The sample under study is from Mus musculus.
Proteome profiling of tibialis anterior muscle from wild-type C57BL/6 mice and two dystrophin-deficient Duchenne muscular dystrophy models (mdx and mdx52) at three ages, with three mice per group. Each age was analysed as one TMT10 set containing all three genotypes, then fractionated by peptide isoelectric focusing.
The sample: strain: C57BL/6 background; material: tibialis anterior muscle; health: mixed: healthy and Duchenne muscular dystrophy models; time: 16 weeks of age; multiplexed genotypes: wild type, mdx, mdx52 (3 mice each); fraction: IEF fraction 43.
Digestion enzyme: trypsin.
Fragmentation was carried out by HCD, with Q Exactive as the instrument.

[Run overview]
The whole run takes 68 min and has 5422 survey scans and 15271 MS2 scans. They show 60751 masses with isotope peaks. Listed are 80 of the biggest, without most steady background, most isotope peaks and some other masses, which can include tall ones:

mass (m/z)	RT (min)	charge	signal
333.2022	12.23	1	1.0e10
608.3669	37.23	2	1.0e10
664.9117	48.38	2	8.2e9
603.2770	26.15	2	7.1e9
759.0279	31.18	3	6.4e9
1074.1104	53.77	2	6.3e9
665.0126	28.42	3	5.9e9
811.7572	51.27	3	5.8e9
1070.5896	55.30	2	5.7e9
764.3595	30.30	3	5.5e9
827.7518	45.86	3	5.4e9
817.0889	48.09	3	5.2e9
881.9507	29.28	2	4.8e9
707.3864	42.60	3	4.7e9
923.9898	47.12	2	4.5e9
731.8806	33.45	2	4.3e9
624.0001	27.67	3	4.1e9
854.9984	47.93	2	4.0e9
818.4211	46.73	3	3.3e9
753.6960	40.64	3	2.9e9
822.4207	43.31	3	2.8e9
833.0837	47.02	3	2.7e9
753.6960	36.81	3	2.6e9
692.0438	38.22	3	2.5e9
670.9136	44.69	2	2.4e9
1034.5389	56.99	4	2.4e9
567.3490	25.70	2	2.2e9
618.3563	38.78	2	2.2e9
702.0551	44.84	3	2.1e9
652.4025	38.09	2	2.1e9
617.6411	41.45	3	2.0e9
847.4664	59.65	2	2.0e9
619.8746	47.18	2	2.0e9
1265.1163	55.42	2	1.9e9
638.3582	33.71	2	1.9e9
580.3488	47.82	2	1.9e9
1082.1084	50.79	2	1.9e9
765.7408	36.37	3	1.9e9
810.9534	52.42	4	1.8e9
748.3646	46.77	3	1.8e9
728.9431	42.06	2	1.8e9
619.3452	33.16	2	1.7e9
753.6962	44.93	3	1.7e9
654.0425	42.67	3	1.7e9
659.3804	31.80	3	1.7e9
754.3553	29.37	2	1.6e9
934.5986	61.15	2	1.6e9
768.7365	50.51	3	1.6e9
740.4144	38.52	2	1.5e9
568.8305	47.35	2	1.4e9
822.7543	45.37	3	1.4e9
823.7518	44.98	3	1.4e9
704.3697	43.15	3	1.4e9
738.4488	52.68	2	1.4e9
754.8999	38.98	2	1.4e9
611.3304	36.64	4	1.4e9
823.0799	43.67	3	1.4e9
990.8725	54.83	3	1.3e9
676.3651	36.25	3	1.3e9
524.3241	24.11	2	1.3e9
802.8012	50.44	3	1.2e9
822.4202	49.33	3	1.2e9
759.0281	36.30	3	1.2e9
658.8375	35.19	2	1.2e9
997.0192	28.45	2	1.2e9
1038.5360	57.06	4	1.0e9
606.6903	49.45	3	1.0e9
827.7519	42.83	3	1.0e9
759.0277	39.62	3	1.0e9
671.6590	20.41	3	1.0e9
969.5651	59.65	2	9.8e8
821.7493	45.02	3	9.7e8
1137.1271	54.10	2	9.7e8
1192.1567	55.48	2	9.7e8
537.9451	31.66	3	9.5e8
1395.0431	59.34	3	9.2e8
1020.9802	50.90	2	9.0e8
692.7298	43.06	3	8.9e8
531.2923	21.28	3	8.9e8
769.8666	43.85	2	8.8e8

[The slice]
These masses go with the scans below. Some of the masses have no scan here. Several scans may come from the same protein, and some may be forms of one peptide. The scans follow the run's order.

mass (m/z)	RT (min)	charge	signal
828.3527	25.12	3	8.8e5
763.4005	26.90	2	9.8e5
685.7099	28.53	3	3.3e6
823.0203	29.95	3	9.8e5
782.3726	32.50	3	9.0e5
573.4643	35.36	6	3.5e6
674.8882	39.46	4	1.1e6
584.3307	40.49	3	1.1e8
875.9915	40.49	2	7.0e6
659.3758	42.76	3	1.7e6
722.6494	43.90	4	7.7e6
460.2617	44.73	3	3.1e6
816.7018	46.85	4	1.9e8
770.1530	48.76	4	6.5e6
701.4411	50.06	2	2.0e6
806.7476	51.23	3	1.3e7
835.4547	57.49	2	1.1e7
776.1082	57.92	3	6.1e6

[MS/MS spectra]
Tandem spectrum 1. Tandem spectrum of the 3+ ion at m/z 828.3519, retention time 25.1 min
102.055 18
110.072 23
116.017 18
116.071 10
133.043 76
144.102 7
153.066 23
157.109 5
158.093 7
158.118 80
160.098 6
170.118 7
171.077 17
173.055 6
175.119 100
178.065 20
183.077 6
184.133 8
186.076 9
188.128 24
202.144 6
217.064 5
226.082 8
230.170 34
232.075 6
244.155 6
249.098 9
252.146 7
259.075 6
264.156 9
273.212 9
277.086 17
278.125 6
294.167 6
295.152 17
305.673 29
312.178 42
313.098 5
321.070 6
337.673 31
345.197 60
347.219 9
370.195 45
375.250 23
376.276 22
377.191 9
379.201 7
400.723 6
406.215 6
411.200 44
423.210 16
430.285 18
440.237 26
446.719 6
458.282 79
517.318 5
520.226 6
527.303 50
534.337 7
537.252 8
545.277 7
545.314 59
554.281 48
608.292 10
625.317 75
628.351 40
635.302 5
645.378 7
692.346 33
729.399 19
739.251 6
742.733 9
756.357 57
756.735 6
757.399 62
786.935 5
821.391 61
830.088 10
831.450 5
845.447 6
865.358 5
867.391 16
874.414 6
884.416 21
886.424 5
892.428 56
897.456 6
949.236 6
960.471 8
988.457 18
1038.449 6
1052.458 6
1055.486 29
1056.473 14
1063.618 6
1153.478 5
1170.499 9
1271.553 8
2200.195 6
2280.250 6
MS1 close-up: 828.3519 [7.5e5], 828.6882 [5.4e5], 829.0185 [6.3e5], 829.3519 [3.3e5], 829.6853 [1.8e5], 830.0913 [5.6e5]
Top candidate: [+229.1629]-DISM[+15.9949]EAC[+57.0215]C[+57.0215]TDGNQMANQHR [confident]
Protein: Fibulin-1 (Fbln1, Q08879)
Explained peaks:
imm(E) 102.055
imm(H) 110.072
imm(C(cam)) 133.043
y1-H2O 157.109
y1-NH3 158.093
int(DG) 173.055
y1 175.119
cleaved tag 230.170
int(AC[+57.0215]) 232.075
int(M[+15.9949]E-H2O) 259.075
int(M[+15.9949]E) 277.086
y2-H2O 294.167
y2-NH3 295.152
y2 312.178
int(C[+57.0215]C[+57.0215]) 321.070
b1 345.197
y3-NH3 423.210
a2 430.285
y3 440.237
b2 458.282
a3 517.318
b3-H2O 527.303
y4-NH3 537.252
b3 545.314
y4 554.281
y5-NH3 608.292
y5 625.317
b4-CH4SO 628.351
b4 692.346
y6 756.357
b5 821.391
y7-NH3 867.391
b6-H2O 874.414
y7 884.416
b6 892.428
b7-CH4SO 988.457
y9-NH3 1038.449
b7 1052.458
y9 1055.486
y10-NH3 1153.478
y10 1170.499
y11 1271.553

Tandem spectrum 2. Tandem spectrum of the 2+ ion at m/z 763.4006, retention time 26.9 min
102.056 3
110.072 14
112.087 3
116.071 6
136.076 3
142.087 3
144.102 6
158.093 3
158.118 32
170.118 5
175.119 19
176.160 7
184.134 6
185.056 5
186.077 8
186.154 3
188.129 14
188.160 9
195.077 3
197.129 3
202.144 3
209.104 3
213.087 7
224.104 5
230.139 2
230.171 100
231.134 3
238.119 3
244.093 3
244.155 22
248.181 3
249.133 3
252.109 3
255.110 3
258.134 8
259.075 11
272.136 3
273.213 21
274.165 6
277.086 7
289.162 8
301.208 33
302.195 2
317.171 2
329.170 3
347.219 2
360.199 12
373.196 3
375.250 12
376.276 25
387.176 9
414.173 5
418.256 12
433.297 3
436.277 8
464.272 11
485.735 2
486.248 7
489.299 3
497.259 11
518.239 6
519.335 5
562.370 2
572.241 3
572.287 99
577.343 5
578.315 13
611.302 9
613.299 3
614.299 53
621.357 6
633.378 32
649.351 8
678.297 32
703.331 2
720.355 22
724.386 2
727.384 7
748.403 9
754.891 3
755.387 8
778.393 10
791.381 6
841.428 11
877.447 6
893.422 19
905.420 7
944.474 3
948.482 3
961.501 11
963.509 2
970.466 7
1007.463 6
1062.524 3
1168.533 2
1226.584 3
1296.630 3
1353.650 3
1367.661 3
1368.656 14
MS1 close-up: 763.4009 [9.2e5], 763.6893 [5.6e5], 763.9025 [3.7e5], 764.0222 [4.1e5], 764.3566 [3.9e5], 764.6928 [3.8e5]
Top candidate: [+229.1629]-AYNAEDNE[+14.0157]K[+229.1629] [probable]
Protein: CXXC motif containing zinc binding protein (Czib, Q8BHG2)
Explained peaks:
imm(E) 102.056
imm(Y) 136.076
cleaved tag 230.171
a1 273.213
b1 301.208
y1 376.276
a2 436.277
b2 464.272
y2 519.335
b3 578.315
y8^2 613.299
a4 621.357
y3 633.378
b4 649.351
y4 748.403
precursor-NH3^2 754.891
b5 778.393
y5 877.447
b6 893.422
y6 948.482
b7 1007.463
y7 1062.524

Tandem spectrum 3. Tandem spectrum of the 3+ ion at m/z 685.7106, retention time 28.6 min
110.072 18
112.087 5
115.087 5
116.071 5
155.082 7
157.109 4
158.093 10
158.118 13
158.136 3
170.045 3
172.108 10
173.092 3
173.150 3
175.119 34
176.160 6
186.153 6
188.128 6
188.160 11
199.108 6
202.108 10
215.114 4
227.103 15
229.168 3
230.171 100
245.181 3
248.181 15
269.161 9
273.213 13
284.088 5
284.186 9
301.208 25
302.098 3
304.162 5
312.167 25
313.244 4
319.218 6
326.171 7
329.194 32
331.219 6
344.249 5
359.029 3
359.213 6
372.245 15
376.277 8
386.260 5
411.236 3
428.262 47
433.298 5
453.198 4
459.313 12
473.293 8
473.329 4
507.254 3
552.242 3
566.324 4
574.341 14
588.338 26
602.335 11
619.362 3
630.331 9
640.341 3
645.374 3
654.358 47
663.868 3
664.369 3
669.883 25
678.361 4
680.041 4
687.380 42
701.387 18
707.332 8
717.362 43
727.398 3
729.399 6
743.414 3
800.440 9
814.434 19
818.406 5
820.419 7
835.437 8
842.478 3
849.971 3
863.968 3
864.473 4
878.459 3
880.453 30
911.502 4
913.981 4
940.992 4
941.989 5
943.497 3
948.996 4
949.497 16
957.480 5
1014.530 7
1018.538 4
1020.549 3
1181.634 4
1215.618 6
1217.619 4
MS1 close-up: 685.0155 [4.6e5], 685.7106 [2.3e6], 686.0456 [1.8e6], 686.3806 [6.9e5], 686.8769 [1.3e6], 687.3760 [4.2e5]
Top candidate: [+229.1629]-AATEDTK[+229.1629]PEPEVPGR [confident]
Protein: Rho GTPase-activating protein 31 (Arhgap31, A6X8Z5)
Explained peaks:
imm(R-NH3) 112.087
int(PG) 155.082
y1-H2O 157.109
y1-NH3 158.093
int(AT) 173.092
y1 175.119
int(PE-CO) 199.108
y2-NH3 215.114
int(PE) 227.103
cleaved tag 230.171
a1 273.213
b1 301.208
y3-NH3 312.167
int(PEV) 326.171
y3 329.194
a2 344.249
b2 372.245
y4-NH3 411.236
y4 428.262
int(PEPE) 453.198
int(TK[+229.1629]) 459.313
b3 473.293
a4 574.341
b7^2 588.338
b4 602.335
y9^2 619.362
y6 654.358
y10^2 669.883
precursor-NH3^3 680.041
b9^2 701.387
b5 717.362
y11^2 727.398
b11^2 814.434
b6 818.406
b12^2 863.968
b12^2 13C 864.473
y8 880.453

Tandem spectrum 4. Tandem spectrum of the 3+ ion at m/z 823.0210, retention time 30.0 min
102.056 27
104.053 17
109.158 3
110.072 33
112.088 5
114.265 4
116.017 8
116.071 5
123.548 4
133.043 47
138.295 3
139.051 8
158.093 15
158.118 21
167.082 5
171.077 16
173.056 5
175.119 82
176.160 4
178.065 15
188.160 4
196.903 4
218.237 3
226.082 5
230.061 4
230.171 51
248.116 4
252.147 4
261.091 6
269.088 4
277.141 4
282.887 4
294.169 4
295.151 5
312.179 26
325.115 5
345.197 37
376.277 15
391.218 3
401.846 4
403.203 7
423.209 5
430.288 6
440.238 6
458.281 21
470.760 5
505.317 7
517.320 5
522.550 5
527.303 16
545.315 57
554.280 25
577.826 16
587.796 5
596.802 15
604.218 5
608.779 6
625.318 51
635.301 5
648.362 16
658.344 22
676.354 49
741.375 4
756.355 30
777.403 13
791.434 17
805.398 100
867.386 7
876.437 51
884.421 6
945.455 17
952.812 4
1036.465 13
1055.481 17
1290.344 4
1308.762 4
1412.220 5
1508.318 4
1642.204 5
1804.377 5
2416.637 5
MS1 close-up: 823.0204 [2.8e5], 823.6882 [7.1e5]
Compared with scan 1, the neutral mass is about 15.99 Da lighter. The peaks in common include scan 1's y1, y2, y3, y4, y5, y6, y7 and y9. Moved by the same mass: scan 1's b4 to 676.354, b5 to 805.398, b6 to 876.437, b7 to 1036.465.
Top candidate: [+229.1629]-DISMEAC[+57.0215]C[+57.0215]TDGNQMANQHR [confident]
Protein: Fibulin-1 (Fbln1, Q08879)
Explained peaks:
imm(E) 102.056
imm(M) 104.053
imm(H) 110.072
imm(R-NH3) 112.088
imm(C(cam)) 133.043
y1-NH3 158.093
int(DG) 173.056
y1 175.119
cleaved tag 230.171
int(ME) 261.091
y2-H2O 294.169
y2-NH3 295.151
y2 312.179
b1 345.197
y3-NH3 423.209
a2 430.288
y3 440.238
b2 458.281
a3 517.320
b3-H2O 527.303
b3 545.315
y4 554.280
y5 625.318
a4 648.362
b4-H2O 658.344
b4 676.354
y6 756.355
a5 777.403
b5 805.398
y7-NH3 867.386
b6 876.437
y7 884.421
b7 1036.465
y9 1055.481

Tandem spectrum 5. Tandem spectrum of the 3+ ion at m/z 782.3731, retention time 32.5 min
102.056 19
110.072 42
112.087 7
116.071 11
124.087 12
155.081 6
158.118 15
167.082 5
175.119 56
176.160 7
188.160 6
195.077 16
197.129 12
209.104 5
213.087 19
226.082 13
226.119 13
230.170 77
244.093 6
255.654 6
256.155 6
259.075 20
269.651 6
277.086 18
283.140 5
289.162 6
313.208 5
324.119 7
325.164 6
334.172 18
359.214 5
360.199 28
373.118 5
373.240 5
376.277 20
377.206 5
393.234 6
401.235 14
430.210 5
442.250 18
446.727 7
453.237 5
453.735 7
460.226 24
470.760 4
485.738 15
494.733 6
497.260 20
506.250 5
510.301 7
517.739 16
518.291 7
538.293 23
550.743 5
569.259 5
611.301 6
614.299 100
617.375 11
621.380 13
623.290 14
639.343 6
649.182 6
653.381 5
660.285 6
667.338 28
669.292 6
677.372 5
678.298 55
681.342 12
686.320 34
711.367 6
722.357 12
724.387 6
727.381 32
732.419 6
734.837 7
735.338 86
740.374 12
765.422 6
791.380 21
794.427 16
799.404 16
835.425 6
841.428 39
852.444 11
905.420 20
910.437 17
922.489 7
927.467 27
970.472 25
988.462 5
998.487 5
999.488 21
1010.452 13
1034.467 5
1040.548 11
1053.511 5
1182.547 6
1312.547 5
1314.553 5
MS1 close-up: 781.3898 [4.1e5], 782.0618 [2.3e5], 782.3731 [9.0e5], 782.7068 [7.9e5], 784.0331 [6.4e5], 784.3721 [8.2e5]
Top candidate: none found

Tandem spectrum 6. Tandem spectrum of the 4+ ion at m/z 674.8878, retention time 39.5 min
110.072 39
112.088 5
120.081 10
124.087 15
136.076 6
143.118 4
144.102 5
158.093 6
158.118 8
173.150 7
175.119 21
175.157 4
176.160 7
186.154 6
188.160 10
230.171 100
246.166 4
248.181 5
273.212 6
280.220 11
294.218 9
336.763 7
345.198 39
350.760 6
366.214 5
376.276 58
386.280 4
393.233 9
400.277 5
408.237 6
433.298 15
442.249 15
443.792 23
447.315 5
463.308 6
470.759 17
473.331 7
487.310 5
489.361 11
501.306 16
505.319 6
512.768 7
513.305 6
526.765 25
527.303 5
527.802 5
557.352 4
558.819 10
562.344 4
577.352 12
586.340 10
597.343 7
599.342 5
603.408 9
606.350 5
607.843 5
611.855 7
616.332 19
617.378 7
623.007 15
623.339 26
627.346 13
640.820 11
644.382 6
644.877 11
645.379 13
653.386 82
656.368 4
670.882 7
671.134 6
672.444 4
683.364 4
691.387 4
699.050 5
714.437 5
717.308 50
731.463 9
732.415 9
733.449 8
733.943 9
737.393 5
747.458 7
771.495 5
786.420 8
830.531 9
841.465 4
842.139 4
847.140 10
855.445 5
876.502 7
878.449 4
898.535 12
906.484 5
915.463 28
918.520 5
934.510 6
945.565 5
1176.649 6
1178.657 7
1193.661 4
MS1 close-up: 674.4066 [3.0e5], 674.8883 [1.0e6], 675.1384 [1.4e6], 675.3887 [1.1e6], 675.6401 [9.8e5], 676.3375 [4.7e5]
Top candidate: [+229.1629]-K[+229.1629]LADDDDYK[+229.1629]DVQNLK[+229.1629] [confident]
Protein: Spectrin alpha chain, erythrocytic 1 (Spta1, P08032)
Explained peaks:
imm(Y) 136.076
cleaved tag 230.171
b1^2 294.218
b2^2 350.760
y1 376.276
b3^2 386.280
b4^2 443.792
y2 489.361
b5^2 501.306
b6^2 558.819
y3 603.408
b7^2 616.332
b10^3 623.007
b10^3 13C 623.339
y4-NH3 714.437
y4 731.463
y8^2 733.449
y5 830.531
b9^2 876.502
y6 945.565

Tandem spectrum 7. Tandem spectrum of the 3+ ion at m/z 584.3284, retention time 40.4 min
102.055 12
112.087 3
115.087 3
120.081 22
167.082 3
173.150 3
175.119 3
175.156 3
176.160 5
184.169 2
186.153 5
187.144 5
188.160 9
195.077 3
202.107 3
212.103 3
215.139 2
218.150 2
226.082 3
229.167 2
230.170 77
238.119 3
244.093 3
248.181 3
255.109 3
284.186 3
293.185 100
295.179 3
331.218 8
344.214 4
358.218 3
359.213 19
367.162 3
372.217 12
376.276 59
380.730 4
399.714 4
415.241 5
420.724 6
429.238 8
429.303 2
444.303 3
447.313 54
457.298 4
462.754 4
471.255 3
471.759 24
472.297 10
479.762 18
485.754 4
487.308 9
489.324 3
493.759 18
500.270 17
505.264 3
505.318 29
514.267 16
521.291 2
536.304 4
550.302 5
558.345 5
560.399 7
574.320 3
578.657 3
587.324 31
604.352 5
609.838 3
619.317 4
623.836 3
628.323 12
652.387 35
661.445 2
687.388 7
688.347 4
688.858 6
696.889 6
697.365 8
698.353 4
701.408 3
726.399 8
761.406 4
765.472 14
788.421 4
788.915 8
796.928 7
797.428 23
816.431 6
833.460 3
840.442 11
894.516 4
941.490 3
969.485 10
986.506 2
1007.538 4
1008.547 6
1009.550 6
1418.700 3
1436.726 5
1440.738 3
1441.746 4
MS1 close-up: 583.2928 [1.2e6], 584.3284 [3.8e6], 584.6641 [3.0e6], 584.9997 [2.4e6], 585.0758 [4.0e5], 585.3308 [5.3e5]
Top candidate: [+229.1629]-ELDRNELFEK[+229.1629] [confident]
Protein: Dynamin-like GTPase OPA1, mitochondrial (Opa1, P58281)
Explained peaks:
imm(E) 102.055
imm(R-NH3) 112.087
imm(F) 120.081
cleaved tag 230.170
a1 331.218
b1 359.213
b4^2 372.217
y1 376.276
b5-NH3^2 420.724
b5^2 429.238
a2 444.303
b2 472.297
y2-H2O 487.308
b6^2 493.759
y2 505.318
b7^2 550.302
y7-NH3^2 574.320
precursor-NH3^3 578.657
b3 587.324
b8^2 623.836
y3 652.387
y9^2 696.889
b4-NH3 726.399
y4 765.472
b5-NH3 840.442
y5 894.516
b6-NH3 969.485
b6 986.506
y6 1008.547
y6 13C 1009.550

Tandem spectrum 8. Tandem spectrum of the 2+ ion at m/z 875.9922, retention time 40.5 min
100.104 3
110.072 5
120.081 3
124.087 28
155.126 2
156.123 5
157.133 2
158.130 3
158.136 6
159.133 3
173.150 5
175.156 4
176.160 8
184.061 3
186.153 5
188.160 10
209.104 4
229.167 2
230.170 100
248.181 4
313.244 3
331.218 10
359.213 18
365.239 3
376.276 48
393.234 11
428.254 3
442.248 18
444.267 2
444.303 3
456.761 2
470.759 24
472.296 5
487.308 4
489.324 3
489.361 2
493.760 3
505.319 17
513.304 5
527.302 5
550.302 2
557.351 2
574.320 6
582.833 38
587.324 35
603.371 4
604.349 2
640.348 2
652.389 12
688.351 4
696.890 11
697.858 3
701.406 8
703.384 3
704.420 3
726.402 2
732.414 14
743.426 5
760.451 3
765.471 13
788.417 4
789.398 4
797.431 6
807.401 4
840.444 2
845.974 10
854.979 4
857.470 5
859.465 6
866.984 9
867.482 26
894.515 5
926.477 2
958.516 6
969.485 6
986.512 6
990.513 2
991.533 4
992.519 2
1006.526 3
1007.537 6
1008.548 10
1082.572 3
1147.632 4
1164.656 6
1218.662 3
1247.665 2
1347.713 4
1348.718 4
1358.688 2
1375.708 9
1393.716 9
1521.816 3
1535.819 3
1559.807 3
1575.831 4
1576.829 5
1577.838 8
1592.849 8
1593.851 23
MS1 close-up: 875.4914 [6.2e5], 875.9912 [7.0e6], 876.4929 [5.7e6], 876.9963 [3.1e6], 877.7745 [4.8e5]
The same neutral mass as scan 7, in a different charge state and at about the same time. Shared peaks include scan 7's b6^2, b7^2, y1, y2, y3, y4, y5 and y9^2.
Top candidate: [+229.1629]-ELDRNELFEK[+229.1629] [confident]
Protein: Dynamin-like GTPase OPA1, mitochondrial (Opa1, P58281)
Explained peaks:
imm(F) 120.081
cleaved tag 230.170
a1 331.218
b1 359.213
y1 376.276
a2 444.303
b2 472.296
y2-H2O 487.308
b6^2 493.760
y2 505.319
b7^2 550.302
y7-NH3^2 574.320
y7^2 582.833
b3 587.324
y8^2 640.348
y3 652.389
b9^2 688.351
y9^2 696.890
b4-NH3 726.402
b4 743.426
y4 765.471
b5-NH3 840.444
b5 857.470
precursor-H2O^2 866.984
precursor-NH3^2 867.482
y5 894.515
a6 958.516
b6-NH3 969.485
b6 986.512
y6-NH3 991.533
b7-NH3 1082.572
y7-NH3 1147.632
y7 1164.656
a9 1347.713
a9 13C 1348.718
b9-NH3 1358.688
b9 1375.708

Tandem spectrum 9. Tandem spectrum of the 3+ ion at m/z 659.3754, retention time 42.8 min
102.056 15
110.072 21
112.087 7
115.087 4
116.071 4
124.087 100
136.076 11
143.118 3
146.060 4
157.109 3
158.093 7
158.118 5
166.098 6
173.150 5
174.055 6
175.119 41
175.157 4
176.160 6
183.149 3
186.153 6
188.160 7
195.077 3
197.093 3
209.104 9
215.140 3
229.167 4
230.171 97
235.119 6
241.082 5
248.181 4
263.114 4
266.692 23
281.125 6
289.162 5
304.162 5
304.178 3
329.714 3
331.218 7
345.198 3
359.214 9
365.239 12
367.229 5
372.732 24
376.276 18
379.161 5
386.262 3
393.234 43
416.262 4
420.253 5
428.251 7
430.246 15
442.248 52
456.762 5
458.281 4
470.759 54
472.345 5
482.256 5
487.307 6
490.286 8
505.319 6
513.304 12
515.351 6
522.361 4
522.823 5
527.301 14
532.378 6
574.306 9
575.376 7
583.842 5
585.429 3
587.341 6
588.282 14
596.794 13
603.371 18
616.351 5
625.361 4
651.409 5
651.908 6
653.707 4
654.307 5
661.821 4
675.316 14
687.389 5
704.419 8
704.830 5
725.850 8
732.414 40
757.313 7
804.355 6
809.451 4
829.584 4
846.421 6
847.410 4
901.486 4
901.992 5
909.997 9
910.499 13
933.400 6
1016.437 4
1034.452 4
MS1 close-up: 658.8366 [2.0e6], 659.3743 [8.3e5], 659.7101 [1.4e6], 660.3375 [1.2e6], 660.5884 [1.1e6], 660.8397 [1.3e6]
Top candidate: [+229.1629]-EGSGDEETLALLK[+229.1629]R [probable]
Protein: HECT domain E3 ubiquitin protein ligase 4 (Hectd4, E9Q2E4)
Explained peaks:
imm(E) 102.056
imm(R-NH3) 112.087
y1-H2O 157.109
y1-NH3 158.093
y1 175.119
cleaved tag 230.171
y2^2 266.692
a1 331.218
b1 359.214
y2-NH3 515.351
y7^2 522.361
y2 532.378
y9^2 651.409
y9^2 13C 651.908
precursor-NH3^3 653.707
b5 675.316
b6 804.355
y13^2 809.451
y5 829.584
b7 933.400
b8-H2O 1016.437
b8 1034.452

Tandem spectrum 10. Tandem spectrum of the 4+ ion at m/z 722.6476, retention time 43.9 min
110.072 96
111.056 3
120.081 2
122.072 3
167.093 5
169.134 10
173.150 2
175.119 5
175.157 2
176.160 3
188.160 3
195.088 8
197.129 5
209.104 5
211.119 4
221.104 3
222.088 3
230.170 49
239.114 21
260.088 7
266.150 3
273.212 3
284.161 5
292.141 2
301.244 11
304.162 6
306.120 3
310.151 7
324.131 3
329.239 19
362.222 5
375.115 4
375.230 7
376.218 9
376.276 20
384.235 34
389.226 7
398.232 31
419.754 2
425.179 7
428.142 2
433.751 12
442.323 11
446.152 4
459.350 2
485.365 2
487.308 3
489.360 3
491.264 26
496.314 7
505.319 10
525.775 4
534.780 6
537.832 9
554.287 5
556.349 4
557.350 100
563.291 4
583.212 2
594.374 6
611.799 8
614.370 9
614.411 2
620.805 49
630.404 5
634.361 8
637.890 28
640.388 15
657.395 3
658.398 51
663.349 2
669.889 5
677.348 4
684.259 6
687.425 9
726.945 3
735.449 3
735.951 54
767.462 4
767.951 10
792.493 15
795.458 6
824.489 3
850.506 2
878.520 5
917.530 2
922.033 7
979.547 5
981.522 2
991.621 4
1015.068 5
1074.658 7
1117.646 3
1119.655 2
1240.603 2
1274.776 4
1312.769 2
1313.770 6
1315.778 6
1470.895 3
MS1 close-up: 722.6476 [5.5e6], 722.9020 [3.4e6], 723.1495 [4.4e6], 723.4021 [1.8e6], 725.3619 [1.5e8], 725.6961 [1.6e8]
Top candidate: [+229.1629]-VLDTHADSGDLPVSLM[+15.9949]K[+229.1629]EEK[+229.1629] [confident]
Protein: Microtubule-associated protein (Map4, A0A0G2JFH2)
Explained peaks:
imm(H) 110.072
int(PV-CO) 169.134
int(PV) 197.129
int(HA) 209.104
int(TH-CO) 211.119
int(TH-H2O) 221.104
cleaved tag 230.170
int(TH) 239.114
int(DSG) 260.088
int(PVS-H2O) 266.150
int(PVS) 284.161
int(THA-H2O) 292.141
a1 301.244
int(THA) 310.151
int(HAD) 324.131
b1 329.239
int(DSGD) 375.115
y1 376.276
b5-H2O^2 389.226
b5^2 398.232
int(DTHA) 425.179
b6^2 433.751
b2 442.323
y2-H2O 487.308
b7^2 491.264
y4^2 496.314
y2 505.319
b8-H2O^2 525.775
b8^2 534.780
b9-H2O^2 554.287
b3 557.350
b9^2 563.291
b10-H2O^2 611.799
b10^2 620.805
a4 630.404
y3 634.361
y7-CH4SO^2 637.890
b4-H2O 640.388
b4 658.398
y7^2 669.889
b11^2 677.348
y9-CH4SO^2 735.951
a5 767.462
y9^2 767.951
y10-CH4SO^2 792.493
b5 795.458
y10^2 824.489
b7 981.522
y4 991.621
y5-CH4SO 1074.658
b10 1240.603
y7-CH4SO 1274.776
y9-CH4SO 1470.895

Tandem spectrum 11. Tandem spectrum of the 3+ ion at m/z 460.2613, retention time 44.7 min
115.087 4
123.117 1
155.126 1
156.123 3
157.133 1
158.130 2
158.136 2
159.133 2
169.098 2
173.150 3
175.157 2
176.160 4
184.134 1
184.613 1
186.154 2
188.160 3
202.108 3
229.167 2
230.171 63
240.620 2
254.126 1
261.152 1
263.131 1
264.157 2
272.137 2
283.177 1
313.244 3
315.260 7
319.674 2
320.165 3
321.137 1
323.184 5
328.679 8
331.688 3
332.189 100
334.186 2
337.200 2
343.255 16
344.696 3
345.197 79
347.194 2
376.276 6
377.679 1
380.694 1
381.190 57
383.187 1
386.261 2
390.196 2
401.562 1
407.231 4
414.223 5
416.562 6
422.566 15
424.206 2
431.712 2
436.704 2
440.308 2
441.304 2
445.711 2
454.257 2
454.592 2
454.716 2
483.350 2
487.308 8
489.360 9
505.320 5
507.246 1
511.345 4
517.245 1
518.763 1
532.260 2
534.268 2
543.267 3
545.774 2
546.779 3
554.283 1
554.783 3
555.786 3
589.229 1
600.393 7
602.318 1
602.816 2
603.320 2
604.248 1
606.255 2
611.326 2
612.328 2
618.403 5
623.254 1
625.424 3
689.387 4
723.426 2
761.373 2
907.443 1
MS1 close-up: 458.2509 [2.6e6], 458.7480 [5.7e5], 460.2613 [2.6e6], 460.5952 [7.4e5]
Top candidate: [+229.1629]-LPAPDEK[+229.1629]I, carrying a calcium ion in place of two protons (+37.947 Da) at an undetermined site [possible]
Protein: Glycogen phosphorylase, muscle form (Pygm, Q9WUB3), if the peptide is right
Explained peaks:
cleaved tag 230.171
a1 315.260
b1 343.255
y4-NH3^2 377.679
b2 440.308
precursor-H2O^3 454.257
precursor-H2O^3 13C 454.592
a3 483.350
y2 489.360
b3 511.345
y7^2 518.763
y3-H2O 600.393
y3 618.403
b5 761.373

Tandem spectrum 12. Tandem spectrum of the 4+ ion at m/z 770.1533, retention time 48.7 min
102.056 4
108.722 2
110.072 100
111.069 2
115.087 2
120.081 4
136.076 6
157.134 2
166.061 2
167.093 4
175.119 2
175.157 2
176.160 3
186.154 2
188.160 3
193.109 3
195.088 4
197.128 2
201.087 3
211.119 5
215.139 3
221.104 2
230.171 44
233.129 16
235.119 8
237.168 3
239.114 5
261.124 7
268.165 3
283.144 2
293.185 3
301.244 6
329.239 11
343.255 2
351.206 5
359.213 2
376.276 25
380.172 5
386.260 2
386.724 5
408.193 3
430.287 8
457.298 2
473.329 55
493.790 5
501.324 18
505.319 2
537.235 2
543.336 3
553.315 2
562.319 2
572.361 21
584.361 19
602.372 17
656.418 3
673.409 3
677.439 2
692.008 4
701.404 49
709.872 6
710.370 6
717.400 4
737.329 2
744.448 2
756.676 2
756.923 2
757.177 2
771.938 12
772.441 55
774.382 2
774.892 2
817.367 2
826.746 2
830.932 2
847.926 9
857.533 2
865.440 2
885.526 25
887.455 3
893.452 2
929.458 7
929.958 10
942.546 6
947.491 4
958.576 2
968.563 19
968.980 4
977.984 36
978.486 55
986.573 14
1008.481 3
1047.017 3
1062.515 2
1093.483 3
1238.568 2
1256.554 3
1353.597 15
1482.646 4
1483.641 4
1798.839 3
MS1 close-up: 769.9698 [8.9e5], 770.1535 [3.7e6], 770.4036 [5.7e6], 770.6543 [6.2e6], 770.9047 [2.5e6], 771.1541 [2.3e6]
Top candidate: [+229.1629]-VTAAEALTHPYFESLRDTEDEPK[+229.1629] [confident]
Protein: Mitogen-activated protein kinase 12 (Mapk12, O08911)
Explained peaks:
imm(E) 102.056
imm(H) 110.072
imm(F) 120.081
imm(Y) 136.076
int(LT-H2O) 197.128
int(AE) 201.087
int(TH-CO) 211.119
int(LT) 215.139
int(TH-H2O) 221.104
cleaved tag 230.171
int(PY-CO) 233.129
int(HP) 235.119
y2^2 237.168
int(TH) 239.114
int(PY) 261.124
a1 301.244
b1 329.239
y1 376.276
int(PYF) 408.193
b2 430.287
y2 473.329
b3 501.324
int(PYFE) 537.235
b9-H2O^2 553.315
b9^2 562.319
b4 572.361
y3-H2O 584.361
y3 602.372
a5 673.409
b5 701.404
y10^2 709.872
y10^2 13C 710.370
y4 717.400
a6 744.448
b6 772.441
y12^2 847.926
a7 857.533
b7 885.526
y13^2 929.458
y13^2 13C 929.958
y6 947.491
a8 958.576
b8-H2O 968.563
y14-H2O^2 968.980
y14^2 977.984
y14^2 13C 978.486
b8 986.573
y7 1062.515

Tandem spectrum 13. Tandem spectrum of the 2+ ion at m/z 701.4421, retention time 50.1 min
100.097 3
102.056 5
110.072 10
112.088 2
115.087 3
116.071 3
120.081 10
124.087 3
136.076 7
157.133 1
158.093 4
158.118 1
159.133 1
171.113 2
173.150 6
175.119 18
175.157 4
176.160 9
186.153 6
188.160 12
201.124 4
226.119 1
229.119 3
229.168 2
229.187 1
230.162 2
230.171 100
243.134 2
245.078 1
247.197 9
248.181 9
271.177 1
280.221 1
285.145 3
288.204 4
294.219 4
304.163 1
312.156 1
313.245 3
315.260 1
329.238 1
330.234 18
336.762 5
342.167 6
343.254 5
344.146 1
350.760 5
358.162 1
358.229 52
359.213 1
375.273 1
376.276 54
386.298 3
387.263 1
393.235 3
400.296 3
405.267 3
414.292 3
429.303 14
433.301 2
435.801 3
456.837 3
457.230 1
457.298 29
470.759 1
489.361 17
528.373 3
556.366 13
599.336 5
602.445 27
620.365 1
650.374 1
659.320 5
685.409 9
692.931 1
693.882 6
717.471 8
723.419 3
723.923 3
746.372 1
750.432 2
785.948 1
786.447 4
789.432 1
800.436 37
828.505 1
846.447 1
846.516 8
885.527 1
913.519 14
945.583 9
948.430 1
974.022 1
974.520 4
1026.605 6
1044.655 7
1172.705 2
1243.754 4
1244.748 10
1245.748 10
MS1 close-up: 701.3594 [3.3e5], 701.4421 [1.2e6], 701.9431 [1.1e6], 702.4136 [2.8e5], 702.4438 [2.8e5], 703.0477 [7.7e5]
Top candidate: [+229.1629]-QVVEDLLK[+229.1629] [confident]
Protein: Oxysterol-binding protein-related protein 1 (Osbpl1a, Q91XL9)
Explained peaks:
imm(E) 102.056
int(VE-CO) 201.124
int(VE) 229.119
cleaved tag 230.171
int(ED) 245.078
a1 330.234
int(VED) 344.146
int(EDL) 358.162
b1 358.229
y1 376.276
a2 429.303
int(VEDL) 457.230
b2 457.298
y2 489.361
a3 528.373
b3 556.366
y3 602.445
b4 685.409
precursor-NH3^2 692.931
y4 717.471
b5 800.436
y5-H2O 828.505
y5 846.516
a6 885.527
b6 913.519
y6 945.583
b7 1026.605
y7 1044.655

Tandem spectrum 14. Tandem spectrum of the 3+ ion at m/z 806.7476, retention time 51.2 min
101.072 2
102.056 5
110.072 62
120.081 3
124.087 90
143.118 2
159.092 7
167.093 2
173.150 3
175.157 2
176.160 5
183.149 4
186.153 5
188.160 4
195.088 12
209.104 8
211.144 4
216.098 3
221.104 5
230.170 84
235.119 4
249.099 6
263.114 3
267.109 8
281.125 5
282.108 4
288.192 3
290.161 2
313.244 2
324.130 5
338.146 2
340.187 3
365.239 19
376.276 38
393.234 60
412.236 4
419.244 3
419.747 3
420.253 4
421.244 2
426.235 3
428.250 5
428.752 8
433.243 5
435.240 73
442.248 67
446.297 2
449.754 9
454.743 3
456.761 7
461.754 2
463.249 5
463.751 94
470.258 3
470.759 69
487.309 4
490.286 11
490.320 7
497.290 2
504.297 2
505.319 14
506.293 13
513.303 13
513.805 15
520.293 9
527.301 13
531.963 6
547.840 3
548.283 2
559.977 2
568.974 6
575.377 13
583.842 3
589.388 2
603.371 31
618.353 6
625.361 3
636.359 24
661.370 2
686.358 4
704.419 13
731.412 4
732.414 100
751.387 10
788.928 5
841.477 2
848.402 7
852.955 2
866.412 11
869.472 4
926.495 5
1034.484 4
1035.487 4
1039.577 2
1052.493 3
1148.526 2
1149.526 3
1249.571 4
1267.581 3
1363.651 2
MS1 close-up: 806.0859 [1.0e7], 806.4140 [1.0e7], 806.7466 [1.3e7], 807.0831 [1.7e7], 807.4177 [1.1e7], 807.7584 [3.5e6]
Top candidate: unassigned

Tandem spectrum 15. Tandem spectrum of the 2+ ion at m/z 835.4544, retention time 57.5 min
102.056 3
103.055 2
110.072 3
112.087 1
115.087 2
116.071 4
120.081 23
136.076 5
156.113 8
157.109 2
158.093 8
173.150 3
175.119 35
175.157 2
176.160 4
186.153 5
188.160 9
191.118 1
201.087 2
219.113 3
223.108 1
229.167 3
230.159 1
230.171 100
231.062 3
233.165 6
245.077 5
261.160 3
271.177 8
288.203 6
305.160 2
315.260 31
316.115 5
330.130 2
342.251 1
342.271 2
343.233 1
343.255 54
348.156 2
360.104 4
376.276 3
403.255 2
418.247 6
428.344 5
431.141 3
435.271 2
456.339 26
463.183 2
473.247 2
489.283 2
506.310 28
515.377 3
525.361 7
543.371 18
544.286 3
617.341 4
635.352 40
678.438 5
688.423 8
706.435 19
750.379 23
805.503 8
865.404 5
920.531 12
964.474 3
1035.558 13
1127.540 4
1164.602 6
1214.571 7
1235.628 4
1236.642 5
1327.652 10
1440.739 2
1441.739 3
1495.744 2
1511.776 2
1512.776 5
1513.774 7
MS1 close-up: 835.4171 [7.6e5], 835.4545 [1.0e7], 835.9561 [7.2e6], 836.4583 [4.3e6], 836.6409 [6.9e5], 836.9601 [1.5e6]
Top candidate: [+229.1629]-LLSYVDDEAFIR [confident]
Protein: Glycogen phosphorylase, muscle form (Pygm, Q9WUB3)
Explained peaks:
imm(E) 102.056
imm(R-NH3) 112.087
imm(F) 120.081
imm(Y) 136.076
y1-H2O 157.109
y1-NH3 158.093
y1 175.119
int(AF-CO) 191.118
int(EA) 201.087
int(AF) 219.113
cleaved tag 230.171
int(DD) 231.062
int(FI-CO) 233.165
int(DE) 245.077
int(FI) 261.160
y2-NH3 271.177
y2 288.203
a1 315.260
int(DEA) 316.115
int(VDD) 330.130
b1 343.255
int(EAF) 348.156
int(DDE) 360.104
y3-NH3 418.247
a2 428.344
int(DDEA) 431.141
y3 435.271
b2 456.339
int(DEAF) 463.183
y4-NH3 489.283
y4 506.310
a3 515.377
b3-H2O 525.361
b3 543.371
y5-H2O 617.341
y5 635.352
a4 678.438
b4-H2O 688.423
b4 706.435
y6 750.379
b5 805.503
y7 865.404
b6 920.531
y8 964.474
b7 1035.558
y9 1127.540
b8 1164.602
y10 1214.571
b9 1235.628
b9 13C 1236.642
y11 1327.652

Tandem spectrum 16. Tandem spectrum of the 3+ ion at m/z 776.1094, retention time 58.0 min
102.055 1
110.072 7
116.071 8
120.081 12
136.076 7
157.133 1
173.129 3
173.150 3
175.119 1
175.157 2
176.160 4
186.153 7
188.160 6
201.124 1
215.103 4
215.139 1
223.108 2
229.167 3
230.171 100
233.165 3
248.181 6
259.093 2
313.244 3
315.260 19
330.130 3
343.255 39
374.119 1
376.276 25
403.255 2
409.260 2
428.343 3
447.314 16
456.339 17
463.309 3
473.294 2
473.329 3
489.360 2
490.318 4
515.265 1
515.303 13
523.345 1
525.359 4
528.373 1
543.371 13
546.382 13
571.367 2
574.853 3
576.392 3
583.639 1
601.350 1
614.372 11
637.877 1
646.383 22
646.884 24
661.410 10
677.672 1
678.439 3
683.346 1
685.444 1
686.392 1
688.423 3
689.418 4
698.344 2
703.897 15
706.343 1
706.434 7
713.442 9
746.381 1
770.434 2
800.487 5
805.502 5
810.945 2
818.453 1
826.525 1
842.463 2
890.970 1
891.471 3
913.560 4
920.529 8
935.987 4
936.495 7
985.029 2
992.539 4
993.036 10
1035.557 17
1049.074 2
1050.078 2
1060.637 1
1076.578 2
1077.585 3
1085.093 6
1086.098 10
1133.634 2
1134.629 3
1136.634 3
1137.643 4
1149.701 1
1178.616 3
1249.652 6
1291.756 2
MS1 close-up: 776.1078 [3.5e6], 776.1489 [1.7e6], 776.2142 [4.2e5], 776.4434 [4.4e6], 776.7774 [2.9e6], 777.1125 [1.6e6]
Against scan 15, the neutral mass is about 656.41 Da heavier. Recurring here: that scan's b1, b2, b3, b4, b5, b6 and b7. Moved by the same mass: scan 15's y5 to 1291.756 (y9 here).
Top candidate: [+229.1629]-LLSYVDDE[+14.0157]AFIRDVAK[+229.1629] [probable]
Protein: Glycogen phosphorylase, muscle form (Pygm, Q9WUB3)
Explained peaks:
imm(F) 120.081
imm(Y) 136.076
int(LS-CO) 173.129
int(LS) 201.124
int(VD) 215.103
cleaved tag 230.171
int(DE[+14.0157]) 259.093
a1 315.260
int(VDD) 330.130
b1 343.255
int(DDE[+14.0157]) 374.119
y1 376.276
y5^2 409.260
a2 428.343
y2 447.314
b2 456.339
b3-H2O 525.359
y3-H2O 528.373
b3 543.371
y3 546.382
y8^2 574.853
y9^2 646.383
y9^2 13C 646.884
y4 661.410
a4 678.439
b4-H2O 688.423
y10^2 703.897
b4 706.434
precursor-NH3^3 770.434
y5-NH3 800.487
b5 805.502
y12^2 810.945
b13^2 890.970
y6-NH3 913.560
b6 920.529
y14^2 935.987
y14^2 13C 936.495
y15^2 992.539
y15^2 13C 993.036
b7 1035.557
y7-NH3 1060.637
b8 1178.616
b9 1249.652
y9 1291.756

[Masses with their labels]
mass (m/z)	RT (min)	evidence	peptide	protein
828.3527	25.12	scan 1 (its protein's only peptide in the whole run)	[+229.1629]-DISM[+15.9949]EAC[+57.0215]C[+57.0215]TDGNQMANQHR	Fbln1 (rests on one peptide)
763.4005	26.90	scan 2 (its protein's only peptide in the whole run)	[+229.1629]-AYNAEDNE[+14.0157]K[+229.1629]	Czib (rests on one peptide)
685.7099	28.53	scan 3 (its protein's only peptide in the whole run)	[+229.1629]-AATEDTK[+229.1629]PEPEVPGR	Arhgap31 (rests on one peptide)
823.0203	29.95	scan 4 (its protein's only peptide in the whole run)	[+229.1629]-DISMEAC[+57.0215]C[+57.0215]TDGNQMANQHR	Fbln1 (rests on one peptide)
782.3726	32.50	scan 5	no label	-
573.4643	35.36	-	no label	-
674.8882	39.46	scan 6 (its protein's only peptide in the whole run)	[+229.1629]-K[+229.1629]LADDDDYK[+229.1629]DVQNLK[+229.1629]	Spta1 (rests on one peptide)
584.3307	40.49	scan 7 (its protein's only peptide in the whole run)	[+229.1629]-ELDRNELFEK[+229.1629]	Opa1 (rests on one peptide)
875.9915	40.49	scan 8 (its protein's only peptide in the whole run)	[+229.1629]-ELDRNELFEK[+229.1629]	Opa1 (rests on one peptide)
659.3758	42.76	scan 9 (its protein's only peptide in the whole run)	[+229.1629]-EGSGDEETLALLK[+229.1629]R	Hectd4 (rests on one peptide)
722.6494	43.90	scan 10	[+229.1629]-VLDTHADSGDLPVSLM[+15.9949]K[+229.1629]EEK[+229.1629]	Map4
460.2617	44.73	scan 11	[+229.1629]-LPAPDEK[+229.1629]I plus a calcium ion in place of two protons (+37.947 Da), site not determined (only a guess)	Pygm, if the peptide is right
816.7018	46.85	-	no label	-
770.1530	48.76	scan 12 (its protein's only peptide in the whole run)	[+229.1629]-VTAAEALTHPYFESLRDTEDEPK[+229.1629]	Mapk12 (rests on one peptide)
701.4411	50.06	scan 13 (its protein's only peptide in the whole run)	[+229.1629]-QVVEDLLK[+229.1629]	Osbpl1a (rests on one peptide)
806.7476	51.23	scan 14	no label	-
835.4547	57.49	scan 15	[+229.1629]-LLSYVDDEAFIR	Pygm
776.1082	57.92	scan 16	[+229.1629]-LLSYVDDE[+14.0157]AFIRDVAK[+229.1629]	Pygm

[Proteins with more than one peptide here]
- Scans 15 and 16: 2 peptides of Glycogen phosphorylase, muscle form (Pygm, Q9WUB3). These scans cover residues 522-537 of its 842 residues. Scan 11 may belong here too.